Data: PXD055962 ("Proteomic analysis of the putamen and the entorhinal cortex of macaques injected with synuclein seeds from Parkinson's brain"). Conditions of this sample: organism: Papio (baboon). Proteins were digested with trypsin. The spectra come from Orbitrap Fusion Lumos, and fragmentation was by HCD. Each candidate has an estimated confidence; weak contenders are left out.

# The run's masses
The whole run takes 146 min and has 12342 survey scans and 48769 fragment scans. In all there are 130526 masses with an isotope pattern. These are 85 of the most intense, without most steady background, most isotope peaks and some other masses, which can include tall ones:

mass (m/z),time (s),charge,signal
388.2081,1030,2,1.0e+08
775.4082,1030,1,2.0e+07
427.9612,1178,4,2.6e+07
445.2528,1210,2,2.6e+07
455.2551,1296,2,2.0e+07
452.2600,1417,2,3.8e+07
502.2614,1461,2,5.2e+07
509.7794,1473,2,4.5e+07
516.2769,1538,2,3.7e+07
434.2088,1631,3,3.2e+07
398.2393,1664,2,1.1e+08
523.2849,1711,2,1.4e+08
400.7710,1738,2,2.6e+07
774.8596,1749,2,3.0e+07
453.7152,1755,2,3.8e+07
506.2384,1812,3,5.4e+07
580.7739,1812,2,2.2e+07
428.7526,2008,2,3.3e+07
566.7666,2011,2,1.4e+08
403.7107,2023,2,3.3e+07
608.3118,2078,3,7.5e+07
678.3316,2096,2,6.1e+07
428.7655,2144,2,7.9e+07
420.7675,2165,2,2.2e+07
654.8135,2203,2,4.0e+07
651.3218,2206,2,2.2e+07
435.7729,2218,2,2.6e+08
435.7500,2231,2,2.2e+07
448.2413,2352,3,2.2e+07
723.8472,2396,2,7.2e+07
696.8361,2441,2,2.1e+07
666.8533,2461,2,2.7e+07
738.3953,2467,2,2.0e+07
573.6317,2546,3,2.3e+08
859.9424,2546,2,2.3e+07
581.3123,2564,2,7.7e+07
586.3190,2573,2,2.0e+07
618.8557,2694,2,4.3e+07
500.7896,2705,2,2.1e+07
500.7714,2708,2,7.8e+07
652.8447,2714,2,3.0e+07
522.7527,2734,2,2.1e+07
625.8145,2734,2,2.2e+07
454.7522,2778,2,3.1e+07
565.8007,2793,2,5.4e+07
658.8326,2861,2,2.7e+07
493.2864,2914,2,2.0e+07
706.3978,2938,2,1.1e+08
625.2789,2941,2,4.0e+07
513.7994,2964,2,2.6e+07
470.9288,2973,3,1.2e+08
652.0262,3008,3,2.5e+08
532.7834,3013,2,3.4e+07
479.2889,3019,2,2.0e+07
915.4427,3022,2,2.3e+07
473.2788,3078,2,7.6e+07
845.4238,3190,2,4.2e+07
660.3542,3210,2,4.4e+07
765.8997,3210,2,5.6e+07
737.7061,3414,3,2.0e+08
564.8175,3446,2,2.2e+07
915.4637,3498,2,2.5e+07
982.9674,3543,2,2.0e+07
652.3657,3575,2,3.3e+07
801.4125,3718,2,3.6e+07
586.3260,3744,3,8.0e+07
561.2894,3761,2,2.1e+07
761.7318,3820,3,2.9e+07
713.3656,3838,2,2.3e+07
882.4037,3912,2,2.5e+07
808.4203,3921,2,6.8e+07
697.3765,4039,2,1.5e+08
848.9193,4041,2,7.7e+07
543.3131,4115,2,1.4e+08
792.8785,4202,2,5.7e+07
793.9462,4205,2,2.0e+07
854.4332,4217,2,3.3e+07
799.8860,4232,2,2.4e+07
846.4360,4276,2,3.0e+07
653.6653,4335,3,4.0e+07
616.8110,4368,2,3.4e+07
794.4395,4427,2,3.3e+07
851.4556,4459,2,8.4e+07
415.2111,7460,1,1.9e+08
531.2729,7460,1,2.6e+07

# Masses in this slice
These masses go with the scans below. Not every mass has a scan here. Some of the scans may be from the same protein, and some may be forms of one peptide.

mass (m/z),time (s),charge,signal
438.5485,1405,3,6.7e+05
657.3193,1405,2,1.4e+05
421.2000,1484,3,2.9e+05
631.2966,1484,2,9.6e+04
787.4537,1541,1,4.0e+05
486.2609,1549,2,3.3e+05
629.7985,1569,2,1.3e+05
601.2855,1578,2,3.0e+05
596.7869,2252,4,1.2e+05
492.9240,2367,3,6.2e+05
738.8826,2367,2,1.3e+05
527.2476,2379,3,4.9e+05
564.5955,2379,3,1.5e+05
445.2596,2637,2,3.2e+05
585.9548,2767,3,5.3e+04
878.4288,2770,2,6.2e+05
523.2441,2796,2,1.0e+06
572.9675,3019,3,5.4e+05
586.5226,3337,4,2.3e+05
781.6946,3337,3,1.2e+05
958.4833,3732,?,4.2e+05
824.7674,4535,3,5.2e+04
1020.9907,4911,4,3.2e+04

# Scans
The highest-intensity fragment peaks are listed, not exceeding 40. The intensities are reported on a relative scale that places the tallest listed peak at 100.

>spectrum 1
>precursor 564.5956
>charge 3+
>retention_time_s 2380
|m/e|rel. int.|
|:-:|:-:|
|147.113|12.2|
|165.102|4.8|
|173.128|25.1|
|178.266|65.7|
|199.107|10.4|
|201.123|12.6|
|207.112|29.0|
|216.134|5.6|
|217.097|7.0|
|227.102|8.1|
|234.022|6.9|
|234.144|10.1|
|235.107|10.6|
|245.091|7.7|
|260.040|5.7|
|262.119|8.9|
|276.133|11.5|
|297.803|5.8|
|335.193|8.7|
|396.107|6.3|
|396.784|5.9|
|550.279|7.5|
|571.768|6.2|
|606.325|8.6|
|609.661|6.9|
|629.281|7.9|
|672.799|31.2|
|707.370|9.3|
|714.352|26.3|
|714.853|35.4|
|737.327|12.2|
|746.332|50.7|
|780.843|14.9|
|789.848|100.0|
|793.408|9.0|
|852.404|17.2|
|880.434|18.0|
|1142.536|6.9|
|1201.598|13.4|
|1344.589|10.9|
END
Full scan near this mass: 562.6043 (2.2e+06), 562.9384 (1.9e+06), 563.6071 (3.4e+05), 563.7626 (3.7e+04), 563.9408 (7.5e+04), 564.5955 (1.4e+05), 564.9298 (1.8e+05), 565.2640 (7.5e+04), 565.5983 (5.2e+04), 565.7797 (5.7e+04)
Putative peptide: ISFSDDFSKN[Deamidated]GSATSK
Estimated probability: 98%
From: Reticulon (RTN4, A0A096N0R3, Papio anubis)
Peak annotations:
- 147.113: y1+
- 173.128: a2+
- 201.123: b2+
- 207.112: internal-SF-CO
- 216.134: y2-H2O+
- 217.097: internal-SF-H2O
- 234.144: y2+
- 235.107: internal-SF
- 335.193: y3+
- 550.279: y6+
- 571.768: y11++
- 629.281: y12++
- 672.799: y13++
- 737.327: y14-H2O++
- 746.332: y14++
- 780.843: y15-H2O++
- 789.848: y15++
- 793.408: y8+
- 880.434: y9+
- 1142.536: y11+
- 1344.589: y13+

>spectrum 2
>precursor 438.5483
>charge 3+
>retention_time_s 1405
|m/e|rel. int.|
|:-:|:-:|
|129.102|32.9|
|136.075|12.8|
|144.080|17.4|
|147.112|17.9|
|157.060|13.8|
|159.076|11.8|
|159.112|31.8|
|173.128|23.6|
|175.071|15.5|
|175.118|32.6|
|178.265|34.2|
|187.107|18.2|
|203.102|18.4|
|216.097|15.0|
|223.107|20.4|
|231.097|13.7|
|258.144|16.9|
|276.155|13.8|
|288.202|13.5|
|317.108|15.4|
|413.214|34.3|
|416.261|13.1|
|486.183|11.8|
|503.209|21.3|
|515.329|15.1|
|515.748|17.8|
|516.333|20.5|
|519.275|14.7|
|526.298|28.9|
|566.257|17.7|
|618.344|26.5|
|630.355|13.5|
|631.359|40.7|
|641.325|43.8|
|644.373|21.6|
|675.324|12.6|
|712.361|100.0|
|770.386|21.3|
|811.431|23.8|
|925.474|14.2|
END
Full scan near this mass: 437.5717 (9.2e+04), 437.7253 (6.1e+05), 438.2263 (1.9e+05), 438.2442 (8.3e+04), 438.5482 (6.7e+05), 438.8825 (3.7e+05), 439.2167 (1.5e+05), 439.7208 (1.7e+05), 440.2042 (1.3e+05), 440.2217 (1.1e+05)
Putative peptide: VSSDNVADLHEK
Estimated probability: 99%
From: Proteasome subunit beta (A0A096NRC4, Papio anubis)
Peak annotations:
- 129.102: y1-H2O+
- 147.112: y1+
- 157.060: internal-SS-H2O
- 159.112: a2+
- 175.071: internal-SS
- 187.107: b2+
- 258.144: y2-H2O+
- 276.155: y2+
- 317.108: internal-SDN
- 413.214: y3+
- 486.183: b5-NH3+
- 503.209: b5+
- 526.298: y4+
- 641.325: y5+
- 712.361: y6+
- 811.431: y7+
- 925.474: y8+

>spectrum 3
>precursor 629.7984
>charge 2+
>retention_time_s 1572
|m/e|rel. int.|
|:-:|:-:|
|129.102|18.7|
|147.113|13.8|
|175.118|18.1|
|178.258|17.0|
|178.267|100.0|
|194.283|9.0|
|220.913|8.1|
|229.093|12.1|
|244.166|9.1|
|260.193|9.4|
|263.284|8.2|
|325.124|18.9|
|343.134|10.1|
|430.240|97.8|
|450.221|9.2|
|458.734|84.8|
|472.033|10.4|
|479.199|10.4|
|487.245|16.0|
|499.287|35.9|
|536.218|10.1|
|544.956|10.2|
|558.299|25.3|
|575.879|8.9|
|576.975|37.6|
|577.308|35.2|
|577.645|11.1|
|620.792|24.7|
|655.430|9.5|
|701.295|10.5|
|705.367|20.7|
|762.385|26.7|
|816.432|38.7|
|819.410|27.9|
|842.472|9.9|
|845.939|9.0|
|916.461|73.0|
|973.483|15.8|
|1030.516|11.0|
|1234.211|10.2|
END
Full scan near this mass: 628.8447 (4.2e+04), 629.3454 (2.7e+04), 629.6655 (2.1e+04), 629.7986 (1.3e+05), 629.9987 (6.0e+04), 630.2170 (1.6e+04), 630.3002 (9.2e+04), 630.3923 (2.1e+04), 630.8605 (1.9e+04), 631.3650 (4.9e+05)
Putative peptide: [Carbamidomethyl]-GGGGGPGGFQPASR
Estimated probability: 65%
From: Purine rich element binding protein B (PURB, A0A8I5NBI0, Papio anubis), if the peptide is right
Peak annotations:
- 175.118: y1+
- 229.093: b3+
- 325.124: b5-H2O+
- 343.134: b5+
- 430.240: y4+
- 450.221: y9-NH3++
- 458.734: y9++
- 479.199: b7-H2O+
- 487.245: y10++
- 536.218: b8-H2O+
- 558.299: y5+
- 620.792: parent-H2O++
- 701.295: b9+
- 705.367: y6+
- 762.385: y7+
- 819.410: y8+
- 916.461: y9+
- 973.483: y10+

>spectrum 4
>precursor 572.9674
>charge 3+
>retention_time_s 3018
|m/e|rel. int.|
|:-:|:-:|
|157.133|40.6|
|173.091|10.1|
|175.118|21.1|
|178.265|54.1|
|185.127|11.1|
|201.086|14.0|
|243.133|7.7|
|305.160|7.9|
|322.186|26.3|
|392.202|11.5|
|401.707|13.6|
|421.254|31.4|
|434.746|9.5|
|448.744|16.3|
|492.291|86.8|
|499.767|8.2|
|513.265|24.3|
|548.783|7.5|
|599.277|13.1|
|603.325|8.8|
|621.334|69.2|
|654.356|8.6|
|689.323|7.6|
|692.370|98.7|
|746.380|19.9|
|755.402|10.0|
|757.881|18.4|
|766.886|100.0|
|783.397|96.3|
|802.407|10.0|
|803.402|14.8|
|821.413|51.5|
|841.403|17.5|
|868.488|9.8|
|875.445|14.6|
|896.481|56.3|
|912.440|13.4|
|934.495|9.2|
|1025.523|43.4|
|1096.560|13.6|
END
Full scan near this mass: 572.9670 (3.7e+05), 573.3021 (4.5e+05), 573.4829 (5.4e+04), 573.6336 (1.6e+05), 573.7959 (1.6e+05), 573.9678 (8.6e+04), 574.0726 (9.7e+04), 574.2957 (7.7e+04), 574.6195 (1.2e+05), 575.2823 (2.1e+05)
Putative peptide: ALSRPEELEAEAVFR
Estimated probability: 99%
From: Dihydropyrimidinase-related protein 1 (CRMP1, A0A2I3MUP5, Papio anubis)
Peak annotations:
- 157.133: a2+
- 173.091: internal-EA-CO
- 175.118: y1+
- 185.127: b2+
- 201.086: internal-EA
- 243.133: internal-EL
- 305.160: y2-NH3+
- 322.186: y2+
- 392.202: b7++
- 421.254: y3+
- 448.744: b8++
- 492.291: y4+
- 513.265: b9++
- 548.783: b10++
- 603.325: y5-H2O+
- 621.334: y5+
- 654.356: b6+
- 692.370: y6+
- 755.402: a7+
- 757.881: y13-H2O++
- 766.886: y13++
- 783.397: b7+
- 803.402: y7-H2O+
- 821.413: y7+
- 868.488: a8+
- 896.481: b8+
- 934.495: y8+
- 1025.523: b9+
- 1096.560: b10+

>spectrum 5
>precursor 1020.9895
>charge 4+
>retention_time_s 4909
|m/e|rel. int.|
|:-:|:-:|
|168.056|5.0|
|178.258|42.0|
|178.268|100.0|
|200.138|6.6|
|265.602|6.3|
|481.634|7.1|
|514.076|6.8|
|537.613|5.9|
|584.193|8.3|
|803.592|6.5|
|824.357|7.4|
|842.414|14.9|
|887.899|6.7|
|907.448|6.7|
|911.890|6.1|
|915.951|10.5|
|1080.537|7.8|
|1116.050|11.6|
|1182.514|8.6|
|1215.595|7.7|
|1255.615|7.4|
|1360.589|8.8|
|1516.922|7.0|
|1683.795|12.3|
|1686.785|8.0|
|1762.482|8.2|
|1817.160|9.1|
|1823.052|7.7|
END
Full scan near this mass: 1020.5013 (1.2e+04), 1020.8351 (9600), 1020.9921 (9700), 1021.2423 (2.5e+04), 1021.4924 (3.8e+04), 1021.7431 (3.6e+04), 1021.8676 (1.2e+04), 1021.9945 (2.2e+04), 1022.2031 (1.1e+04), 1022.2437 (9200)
Putative peptide: SGAYITC[Carbamidomethyl]APFNPAATESIATNIFPLLGDHTSENKTDEK
Estimated probability: 60%
From: Reticulon (RTN4, A0A096N0R3, Papio anubis), if the peptide is right
Peak annotations:
- 824.357: b8+
- 842.414: y15++
- 907.448: y16-NH3++
- 915.951: y16++
- 1182.514: b11+
- 1215.595: y22++
- 1360.589: y12+
- 1683.795: y15+

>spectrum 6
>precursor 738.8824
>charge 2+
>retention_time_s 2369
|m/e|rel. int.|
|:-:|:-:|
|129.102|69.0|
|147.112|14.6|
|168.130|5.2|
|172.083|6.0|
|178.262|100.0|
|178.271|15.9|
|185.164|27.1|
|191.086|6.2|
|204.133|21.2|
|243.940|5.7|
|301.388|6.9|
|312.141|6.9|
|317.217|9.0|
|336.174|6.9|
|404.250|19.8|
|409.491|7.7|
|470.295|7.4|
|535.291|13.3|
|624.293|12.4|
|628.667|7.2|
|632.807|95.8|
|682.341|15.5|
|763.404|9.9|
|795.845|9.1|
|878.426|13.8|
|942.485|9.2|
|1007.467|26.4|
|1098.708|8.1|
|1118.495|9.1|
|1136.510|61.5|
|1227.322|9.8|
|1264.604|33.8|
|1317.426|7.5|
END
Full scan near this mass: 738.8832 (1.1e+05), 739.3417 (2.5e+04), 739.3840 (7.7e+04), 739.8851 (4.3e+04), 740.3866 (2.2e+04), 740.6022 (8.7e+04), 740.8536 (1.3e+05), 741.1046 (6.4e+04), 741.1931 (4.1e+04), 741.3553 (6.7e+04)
Putative peptide: LVKEEDEVMSLGK
Estimated probability: 99%
From: Reticulon (RTN4, A0A096N0R3, Papio anubis)
Peak annotations:
- 129.102: y1-H2O+
- 147.112: y1+
- 185.164: a2+
- 204.133: y2+
- 317.217: y3+
- 404.250: y4+
- 470.295: b4+
- 535.291: y5+
- 624.293: y11-NH3++
- 632.807: y11++
- 682.341: y12++
- 763.404: y7+
- 878.426: y8+
- 1007.467: y9+
- 1118.495: y10-H2O+
- 1136.510: y10+
- 1264.604: y11+

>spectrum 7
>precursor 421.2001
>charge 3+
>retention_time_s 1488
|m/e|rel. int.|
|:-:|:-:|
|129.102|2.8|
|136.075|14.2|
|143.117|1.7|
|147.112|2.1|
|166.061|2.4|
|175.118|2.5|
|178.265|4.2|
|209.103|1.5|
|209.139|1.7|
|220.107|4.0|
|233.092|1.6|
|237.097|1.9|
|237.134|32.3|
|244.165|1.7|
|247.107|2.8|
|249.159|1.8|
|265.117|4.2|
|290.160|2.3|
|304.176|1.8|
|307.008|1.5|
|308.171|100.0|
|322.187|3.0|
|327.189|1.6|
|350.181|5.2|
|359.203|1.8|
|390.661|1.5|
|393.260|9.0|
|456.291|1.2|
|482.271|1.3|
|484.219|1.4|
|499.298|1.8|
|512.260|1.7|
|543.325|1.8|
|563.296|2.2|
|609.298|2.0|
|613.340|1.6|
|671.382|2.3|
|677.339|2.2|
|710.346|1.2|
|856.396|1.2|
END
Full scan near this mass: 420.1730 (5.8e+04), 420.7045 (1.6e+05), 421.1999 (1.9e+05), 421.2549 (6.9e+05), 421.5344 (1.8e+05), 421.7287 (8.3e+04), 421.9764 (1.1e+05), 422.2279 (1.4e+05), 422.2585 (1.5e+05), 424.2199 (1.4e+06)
Putative peptide: LYEC[Carbamidomethyl]VDHTPK
Estimated probability: 90%
From: Glutathione S-transferase omega (A0A096P6I7, Papio anubis)
Peak annotations:
- 129.102: y1-H2O+
- 136.075: imm(Y)
- 147.112: y1+
- 244.165: y2+
- 249.159: a2+
- 482.271: y4+
- 484.219: y8-H2O++
- 856.396: y7+

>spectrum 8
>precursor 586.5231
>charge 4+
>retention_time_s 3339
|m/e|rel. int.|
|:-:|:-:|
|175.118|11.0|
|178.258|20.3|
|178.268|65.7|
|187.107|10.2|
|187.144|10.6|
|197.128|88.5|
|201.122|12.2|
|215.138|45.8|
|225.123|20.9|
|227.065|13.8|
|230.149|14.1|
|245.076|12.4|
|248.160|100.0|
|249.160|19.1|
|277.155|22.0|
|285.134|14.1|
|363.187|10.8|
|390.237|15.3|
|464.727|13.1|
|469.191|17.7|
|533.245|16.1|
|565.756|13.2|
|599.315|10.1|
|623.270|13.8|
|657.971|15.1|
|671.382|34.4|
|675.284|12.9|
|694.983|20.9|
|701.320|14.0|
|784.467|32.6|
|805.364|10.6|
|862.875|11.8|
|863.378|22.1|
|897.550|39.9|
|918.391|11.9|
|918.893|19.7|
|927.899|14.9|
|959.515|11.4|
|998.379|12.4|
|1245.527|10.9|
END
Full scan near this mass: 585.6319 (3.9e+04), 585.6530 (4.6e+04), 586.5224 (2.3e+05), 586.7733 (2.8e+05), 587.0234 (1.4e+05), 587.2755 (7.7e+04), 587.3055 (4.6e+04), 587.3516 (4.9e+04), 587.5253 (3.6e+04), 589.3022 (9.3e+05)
Putative peptide: ELEDLFHTIDSDNTNHVDTK
Estimated probability: 90%
From: N-terminal EF-hand calcium-binding protein 2 (NECAB2, A0A2I3LJM5, Papio anubis)
Peak annotations:
- 215.138: a2+
- 225.123: b2-H2O+
- 230.149: y2-H2O+
- 248.160: y2+
- 363.187: y3+
- 464.727: y8++
- 469.191: b4-H2O+
- 565.756: y10++
- 599.315: y5+
- 623.270: y11++
- 657.971: y17+++
- 1245.527: y11+
Likely co-fragmented peptide: LYLINSPVVR, 2+, precursor 587.35. Ions: y1+ 175.118, b2+ 277.155, b3+ 390.237, y6+ 671.382, y7+ 784.467, y8+ 897.550

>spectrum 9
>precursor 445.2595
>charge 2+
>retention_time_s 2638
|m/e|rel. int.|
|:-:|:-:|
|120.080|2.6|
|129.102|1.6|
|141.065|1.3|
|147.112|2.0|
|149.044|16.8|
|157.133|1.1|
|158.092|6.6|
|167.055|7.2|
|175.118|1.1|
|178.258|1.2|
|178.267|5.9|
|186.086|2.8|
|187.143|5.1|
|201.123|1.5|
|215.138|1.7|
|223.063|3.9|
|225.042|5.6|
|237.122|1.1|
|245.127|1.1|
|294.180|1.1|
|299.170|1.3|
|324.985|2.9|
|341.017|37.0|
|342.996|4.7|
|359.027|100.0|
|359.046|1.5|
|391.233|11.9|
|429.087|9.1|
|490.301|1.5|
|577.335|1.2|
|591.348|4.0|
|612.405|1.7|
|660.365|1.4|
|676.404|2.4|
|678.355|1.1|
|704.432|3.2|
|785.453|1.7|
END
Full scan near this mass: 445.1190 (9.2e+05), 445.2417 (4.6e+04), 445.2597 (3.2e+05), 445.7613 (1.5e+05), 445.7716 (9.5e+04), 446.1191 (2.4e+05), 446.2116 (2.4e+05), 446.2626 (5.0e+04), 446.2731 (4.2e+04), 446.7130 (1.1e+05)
Putative peptide: NAITVPFK
Estimated probability: 90%
From: Purine rich element binding protein B (PURB, A0A8I5NBI0, Papio anubis)
Peak annotations:
- 120.080: imm(F)
- 129.102: y1-H2O+
- 147.112: y1+
- 158.092: a2+
- 186.086: b2+
- 294.180: y2+
- 299.170: b3+
- 391.233: y3+
- 490.301: y4+
- 591.348: y5+
- 704.432: y6+

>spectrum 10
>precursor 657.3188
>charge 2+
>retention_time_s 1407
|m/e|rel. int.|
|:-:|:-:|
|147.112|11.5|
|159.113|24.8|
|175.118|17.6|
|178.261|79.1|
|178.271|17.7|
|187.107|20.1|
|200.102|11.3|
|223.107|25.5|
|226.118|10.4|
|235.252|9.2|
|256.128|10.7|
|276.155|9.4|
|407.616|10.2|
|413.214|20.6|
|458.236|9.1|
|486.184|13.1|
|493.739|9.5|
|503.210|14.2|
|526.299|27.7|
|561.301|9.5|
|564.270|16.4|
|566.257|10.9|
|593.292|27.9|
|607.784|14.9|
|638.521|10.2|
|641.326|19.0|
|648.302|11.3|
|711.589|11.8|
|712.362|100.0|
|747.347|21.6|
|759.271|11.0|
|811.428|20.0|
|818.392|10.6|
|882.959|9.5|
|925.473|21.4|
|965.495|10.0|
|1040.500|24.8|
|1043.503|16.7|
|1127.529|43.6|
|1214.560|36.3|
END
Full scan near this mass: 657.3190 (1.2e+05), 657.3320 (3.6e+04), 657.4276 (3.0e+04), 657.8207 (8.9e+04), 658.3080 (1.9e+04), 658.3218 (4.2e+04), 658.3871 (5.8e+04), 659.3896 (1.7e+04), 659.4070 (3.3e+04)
The same neutral mass as scan 2, at another charge and at about the same time. The peaks in common include that scan's y1+, y2+, y3+, y4+, y5+, y6+, y7+ and y8+.
Putative peptide: VSSDNVADLHEK
Estimated probability: 99%
From: Proteasome subunit beta (A0A096NRC4, Papio anubis)
Peak annotations:
- 147.112: y1+
- 159.113: a2+
- 187.107: b2+
- 256.128: b3-H2O+
- 276.155: y2+
- 413.214: y3+
- 486.184: b5-NH3+
- 503.210: b5+
- 526.299: y4+
- 564.270: y10++
- 607.784: y11++
- 641.326: y5+
- 712.362: y6+
- 811.428: y7+
- 925.473: y8+
- 1040.500: y9+
- 1127.529: y10+
- 1214.560: y11+

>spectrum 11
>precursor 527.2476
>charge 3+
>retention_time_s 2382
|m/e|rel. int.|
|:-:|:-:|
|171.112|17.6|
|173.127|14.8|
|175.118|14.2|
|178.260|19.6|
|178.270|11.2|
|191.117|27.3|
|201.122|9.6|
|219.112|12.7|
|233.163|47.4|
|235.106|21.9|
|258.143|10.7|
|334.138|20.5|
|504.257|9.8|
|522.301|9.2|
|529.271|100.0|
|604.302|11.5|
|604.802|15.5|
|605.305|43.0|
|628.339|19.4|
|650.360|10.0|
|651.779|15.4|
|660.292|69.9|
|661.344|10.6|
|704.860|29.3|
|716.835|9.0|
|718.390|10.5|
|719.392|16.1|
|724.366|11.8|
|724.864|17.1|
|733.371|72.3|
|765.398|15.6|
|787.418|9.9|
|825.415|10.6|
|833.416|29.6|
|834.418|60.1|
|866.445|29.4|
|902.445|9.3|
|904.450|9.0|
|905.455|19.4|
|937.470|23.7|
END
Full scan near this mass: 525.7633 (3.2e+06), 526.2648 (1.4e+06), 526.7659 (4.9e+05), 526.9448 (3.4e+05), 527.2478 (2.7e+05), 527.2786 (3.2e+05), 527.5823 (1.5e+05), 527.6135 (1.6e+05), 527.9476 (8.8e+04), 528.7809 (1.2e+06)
Putative peptide: FIC[Carbamidomethyl]EQDHQSFLR
Estimated probability: 99%
From: Heat shock protein 105 kDa (HSPH1, A0A096MWZ0, Papio anubis)
Peak annotations:
- 175.118: y1+
- 233.163: a2+
- 522.301: y4+
- 650.360: y5+
- 651.779: y10-NH3++
- 660.292: y10++
- 716.835: y11++
- 787.418: y6+
- 902.445: y7+
Likely co-fragmented peptide: IGSLDNITHVPGGGNK, 3+, precursor 526.94. Ions: b2+ 171.112, b3+ 258.143, y6+ 529.271, y7+ 628.339, y8+ 765.398, y9+ 866.445

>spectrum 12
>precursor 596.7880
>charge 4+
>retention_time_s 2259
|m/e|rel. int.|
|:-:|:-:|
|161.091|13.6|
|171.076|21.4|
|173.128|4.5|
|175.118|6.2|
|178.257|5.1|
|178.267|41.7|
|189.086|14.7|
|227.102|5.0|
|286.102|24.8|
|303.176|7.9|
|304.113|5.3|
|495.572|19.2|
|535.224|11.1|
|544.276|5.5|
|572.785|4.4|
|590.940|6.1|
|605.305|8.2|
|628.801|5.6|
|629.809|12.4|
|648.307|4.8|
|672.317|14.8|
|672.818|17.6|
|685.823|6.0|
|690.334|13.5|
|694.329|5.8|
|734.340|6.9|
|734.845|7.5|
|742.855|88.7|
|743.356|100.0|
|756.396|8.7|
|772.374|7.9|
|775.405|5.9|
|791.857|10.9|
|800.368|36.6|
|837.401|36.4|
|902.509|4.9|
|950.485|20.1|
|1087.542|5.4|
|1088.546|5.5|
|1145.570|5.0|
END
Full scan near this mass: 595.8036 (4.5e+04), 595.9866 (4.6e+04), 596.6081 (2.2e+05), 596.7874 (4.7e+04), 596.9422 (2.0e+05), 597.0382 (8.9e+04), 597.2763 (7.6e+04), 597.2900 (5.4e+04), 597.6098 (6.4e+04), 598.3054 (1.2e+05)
Putative peptide: NLHQSNFSLSGAQIDDN[Deamidated]NPRR
Estimated probability: 25%
Alternative assignments: NLHQSNFSLSGAQ[Deamidated]IDDNNPRR - 15%; NLHQSNFSLSGAQIDDNN[Deamidated]PRR - 15%
From: Dihydropyrimidinase-related protein 1 (CRMP1, A0A2I3MUP5, Papio anubis), if the peptide is right
Peak annotations for the leading candidate:
- 175.118: y1+
- 628.801: b12++
- 672.317: y12++
- 672.818: y12++ iso1
- 694.329: b6+
- 772.374: y6+
- 837.401: y15-NH3++

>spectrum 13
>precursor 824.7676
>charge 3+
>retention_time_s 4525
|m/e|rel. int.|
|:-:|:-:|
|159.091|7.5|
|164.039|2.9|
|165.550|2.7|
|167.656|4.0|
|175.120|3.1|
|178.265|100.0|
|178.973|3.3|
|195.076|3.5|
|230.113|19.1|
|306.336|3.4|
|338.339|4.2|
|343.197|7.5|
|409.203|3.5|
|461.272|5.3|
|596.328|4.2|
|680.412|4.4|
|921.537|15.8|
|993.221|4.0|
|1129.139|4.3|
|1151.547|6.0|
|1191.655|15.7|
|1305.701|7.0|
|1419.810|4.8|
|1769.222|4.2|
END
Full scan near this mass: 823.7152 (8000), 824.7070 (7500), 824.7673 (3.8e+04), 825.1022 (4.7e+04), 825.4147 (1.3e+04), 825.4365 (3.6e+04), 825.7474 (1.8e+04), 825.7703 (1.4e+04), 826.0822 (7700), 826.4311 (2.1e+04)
Putative peptide: no peptide assigned

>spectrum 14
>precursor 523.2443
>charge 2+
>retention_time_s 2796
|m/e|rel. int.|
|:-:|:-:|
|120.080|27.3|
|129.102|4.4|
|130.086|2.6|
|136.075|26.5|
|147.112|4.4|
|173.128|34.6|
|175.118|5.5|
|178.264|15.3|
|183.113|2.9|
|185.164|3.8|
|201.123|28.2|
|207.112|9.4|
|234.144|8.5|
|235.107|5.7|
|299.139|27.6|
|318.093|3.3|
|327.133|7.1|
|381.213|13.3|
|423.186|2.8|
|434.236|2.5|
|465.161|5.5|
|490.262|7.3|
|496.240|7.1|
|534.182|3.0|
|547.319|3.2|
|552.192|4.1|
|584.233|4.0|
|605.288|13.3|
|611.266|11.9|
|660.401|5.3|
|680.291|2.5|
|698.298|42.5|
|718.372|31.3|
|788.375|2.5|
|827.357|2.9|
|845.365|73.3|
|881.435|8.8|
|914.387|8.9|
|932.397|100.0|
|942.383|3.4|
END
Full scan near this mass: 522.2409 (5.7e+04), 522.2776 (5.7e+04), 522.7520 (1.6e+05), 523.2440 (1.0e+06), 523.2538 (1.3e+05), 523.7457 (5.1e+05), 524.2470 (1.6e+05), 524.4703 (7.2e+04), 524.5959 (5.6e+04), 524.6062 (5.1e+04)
Against scan 1, the neutral mass is about 646.29 Da lighter. Shared peaks include scan 1's b2+, y1+ and y2+. Shifted by that mass, divided by the ion's charge: that scan's y11+ to 496.240 (y4+ here), y13+ to 698.298 (y6+ here), y14++ to 423.186 (y7++ here).
Putative peptide: ISFSDDFSK
Estimated probability: 99%
From: Reticulon (RTN4, A0A096N0R3, Papio anubis)
Peak annotations:
- 120.080: imm(F)
- 129.102: y1-H2O+
- 130.086: y1-NH3+
- 147.112: y1+
- 173.128: a2+
- 183.113: b2-H2O+
- 201.123: b2+
- 207.112: internal-SF-CO
- 234.144: y2+
- 235.107: internal-SF
- 318.093: internal-SDD
- 381.213: y3+
- 423.186: y7++
- 465.161: internal-FSDD
- 496.240: y4+
- 611.266: y5+
- 680.291: y6-H2O+
- 698.298: y6+
- 827.357: y7-H2O+
- 845.365: y7+
- 914.387: y8-H2O+
- 932.397: y8+
Likely co-fragmented peptide: YYLDSLDR, 2+, precursor 522.75. Ions: y1+ 175.118, b2+ 327.133, y4+ 490.262, y5+ 605.288, y6+ 718.372, y7+ 881.435

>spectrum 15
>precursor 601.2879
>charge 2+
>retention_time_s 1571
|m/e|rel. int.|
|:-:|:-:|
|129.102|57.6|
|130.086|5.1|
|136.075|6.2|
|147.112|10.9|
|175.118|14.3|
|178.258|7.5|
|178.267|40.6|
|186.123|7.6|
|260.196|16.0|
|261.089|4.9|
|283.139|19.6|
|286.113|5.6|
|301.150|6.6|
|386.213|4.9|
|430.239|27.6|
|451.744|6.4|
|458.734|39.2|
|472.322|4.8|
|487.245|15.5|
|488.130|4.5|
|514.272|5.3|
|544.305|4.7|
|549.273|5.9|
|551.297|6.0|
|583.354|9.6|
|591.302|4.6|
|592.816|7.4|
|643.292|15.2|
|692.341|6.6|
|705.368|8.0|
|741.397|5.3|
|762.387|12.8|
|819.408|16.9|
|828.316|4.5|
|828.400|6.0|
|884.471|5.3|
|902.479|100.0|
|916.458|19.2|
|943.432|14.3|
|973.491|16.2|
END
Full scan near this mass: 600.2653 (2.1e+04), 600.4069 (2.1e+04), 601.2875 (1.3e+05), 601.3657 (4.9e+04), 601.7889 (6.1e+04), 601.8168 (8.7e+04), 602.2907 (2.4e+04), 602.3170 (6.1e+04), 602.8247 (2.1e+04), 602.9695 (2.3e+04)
Putative peptide: GGGGGPGGFQPASR
Estimated probability: 99%
From: Purine rich element binding protein B (PURB, A0A8I5NBI0, Papio anubis)
Peak annotations:
- 175.118: y1+
- 286.113: b5+
- 430.239: y4+
- 458.734: y9++
- 487.245: y10++
- 705.368: y6+
- 762.387: y7+
- 819.408: y8+
- 916.458: y9+
- 973.491: y10+

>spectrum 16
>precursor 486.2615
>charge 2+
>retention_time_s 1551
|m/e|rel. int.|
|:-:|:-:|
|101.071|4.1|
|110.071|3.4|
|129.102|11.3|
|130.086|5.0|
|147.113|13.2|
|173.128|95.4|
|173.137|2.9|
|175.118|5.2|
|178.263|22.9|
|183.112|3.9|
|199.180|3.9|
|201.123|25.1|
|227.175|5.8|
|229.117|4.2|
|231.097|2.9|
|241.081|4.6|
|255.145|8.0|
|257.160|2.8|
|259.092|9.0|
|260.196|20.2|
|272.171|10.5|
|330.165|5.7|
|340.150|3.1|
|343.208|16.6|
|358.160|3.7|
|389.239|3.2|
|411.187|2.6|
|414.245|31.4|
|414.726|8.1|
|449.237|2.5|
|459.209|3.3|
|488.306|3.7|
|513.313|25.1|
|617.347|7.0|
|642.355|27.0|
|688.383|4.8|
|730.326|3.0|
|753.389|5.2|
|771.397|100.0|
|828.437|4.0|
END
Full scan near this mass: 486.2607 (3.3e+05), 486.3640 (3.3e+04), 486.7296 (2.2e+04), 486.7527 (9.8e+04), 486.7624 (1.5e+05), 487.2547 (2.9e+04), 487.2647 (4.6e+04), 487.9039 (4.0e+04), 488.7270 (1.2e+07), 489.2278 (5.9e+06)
Putative peptide: TVEEVAAPR
Estimated probability: 99%
From: Calcium/calmodulin-dependent protein kinase type IV (CAMK4, A0A096N9Y8, Papio anubis)
Peak annotations:
- 173.128: a2+
- 175.118: y1+
- 183.112: b2-H2O+
- 201.123: b2+
- 229.117: internal-VE
- 231.097: internal-EE-CO
- 241.081: internal-EE-H2O
- 255.145: y2-NH3+
- 257.160: y5++
- 259.092: internal-EE
- 272.171: y2+
- 330.165: b3+
- 340.150: internal-VEE-H2O
- 343.208: y3+
- 358.160: internal-VEE
- 414.245: y4+
- 459.209: b4+
- 513.313: y5+
- 642.355: y6+
- 753.389: y7-H2O+
- 771.397: y7+

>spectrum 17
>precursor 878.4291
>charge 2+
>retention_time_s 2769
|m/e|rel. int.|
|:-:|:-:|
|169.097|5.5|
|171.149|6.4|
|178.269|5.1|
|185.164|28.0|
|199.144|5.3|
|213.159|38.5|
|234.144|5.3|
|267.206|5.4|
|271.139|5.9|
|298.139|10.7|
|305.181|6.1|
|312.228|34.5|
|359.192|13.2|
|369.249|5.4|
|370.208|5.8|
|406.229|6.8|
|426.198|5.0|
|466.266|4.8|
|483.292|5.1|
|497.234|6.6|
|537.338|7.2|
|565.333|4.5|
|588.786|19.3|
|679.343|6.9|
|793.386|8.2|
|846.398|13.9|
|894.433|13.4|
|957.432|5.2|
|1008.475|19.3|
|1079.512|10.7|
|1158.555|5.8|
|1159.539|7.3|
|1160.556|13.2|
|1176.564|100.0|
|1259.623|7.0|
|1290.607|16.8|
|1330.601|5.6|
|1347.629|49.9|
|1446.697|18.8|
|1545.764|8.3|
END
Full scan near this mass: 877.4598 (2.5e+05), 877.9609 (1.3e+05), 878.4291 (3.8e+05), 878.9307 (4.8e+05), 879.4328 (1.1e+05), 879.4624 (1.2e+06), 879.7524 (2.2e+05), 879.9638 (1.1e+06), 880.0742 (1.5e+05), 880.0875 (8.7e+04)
Putative peptide: APEAQVSVQPDFQPDK
Estimated probability: 90%
From: Prostaglandin-H2 D-isomerase (PTGDS, A0A096NRQ3, Papio anubis)
Peak annotations:
- 169.097: b2+
- 298.139: b3+
- 359.192: y3+
- 497.234: b5+
- 846.398: y7+
- 957.432: y8-NH3+
- 1160.556: y10+
- 1259.623: y11+

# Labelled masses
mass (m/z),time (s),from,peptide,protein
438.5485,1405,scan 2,VSSDNVADLHEK,Proteasome subunit beta (A0A096NRC4)
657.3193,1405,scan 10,VSSDNVADLHEK,Proteasome subunit beta (A0A096NRC4)
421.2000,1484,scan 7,LYEC[Carbamidomethyl]VDHTPK,Glutathione S-transferase omega (A0A096P6I7)
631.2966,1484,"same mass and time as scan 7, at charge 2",LYEC[Carbamidomethyl]VDHTPK,Glutathione S-transferase omega (A0A096P6I7)
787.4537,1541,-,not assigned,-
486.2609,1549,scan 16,TVEEVAAPR,CAMK4
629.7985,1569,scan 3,[Carbamidomethyl]-GGGGGPGGFQPASR (uncertain),"PURB, if the peptide is right"
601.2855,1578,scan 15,GGGGGPGGFQPASR,PURB
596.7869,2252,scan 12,NLHQSNFSLSGAQIDDN[Deamidated]NPRR (only a guess),"CRMP1, if the peptide is right"
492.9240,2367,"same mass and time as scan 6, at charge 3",LVKEEDEVMSLGK,RTN4
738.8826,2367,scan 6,LVKEEDEVMSLGK,RTN4
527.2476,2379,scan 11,FIC[Carbamidomethyl]EQDHQSFLR,HSPH1
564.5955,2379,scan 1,ISFSDDFSKN[Deamidated]GSATSK,RTN4
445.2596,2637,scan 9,NAITVPFK,PURB
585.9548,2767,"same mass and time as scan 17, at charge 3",APEAQVSVQPDFQPDK,PTGDS
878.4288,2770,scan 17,APEAQVSVQPDFQPDK,PTGDS
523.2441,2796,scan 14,ISFSDDFSK,RTN4
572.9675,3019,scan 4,ALSRPEELEAEAVFR,CRMP1
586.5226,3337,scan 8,ELEDLFHTIDSDNTNHVDTK,NECAB2
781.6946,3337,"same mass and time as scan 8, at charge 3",ELEDLFHTIDSDNTNHVDTK,NECAB2
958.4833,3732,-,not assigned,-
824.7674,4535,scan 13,not assigned,-
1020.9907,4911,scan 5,SGAYITC[Carbamidomethyl]APFNPAATESIATNIFPLLGDHTSENKTDEK (uncertain),"RTN4, if the peptide is right"

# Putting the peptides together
- Scans 1, 6 and 14: 3 peptides of Reticulon (RTN4, A0A096N0R3, Papio anubis). These scans cover residues 354-366 and 934-949 of its 1194 residues. Scan 5 may belong here too.
- Scans 9 and 15: 2 peptides of Purine rich element binding protein B (PURB, A0A8I5NBI0, Papio anubis). These scans cover residues 11-24 and 256-263 of its 312 residues. Scan 3 may belong here too.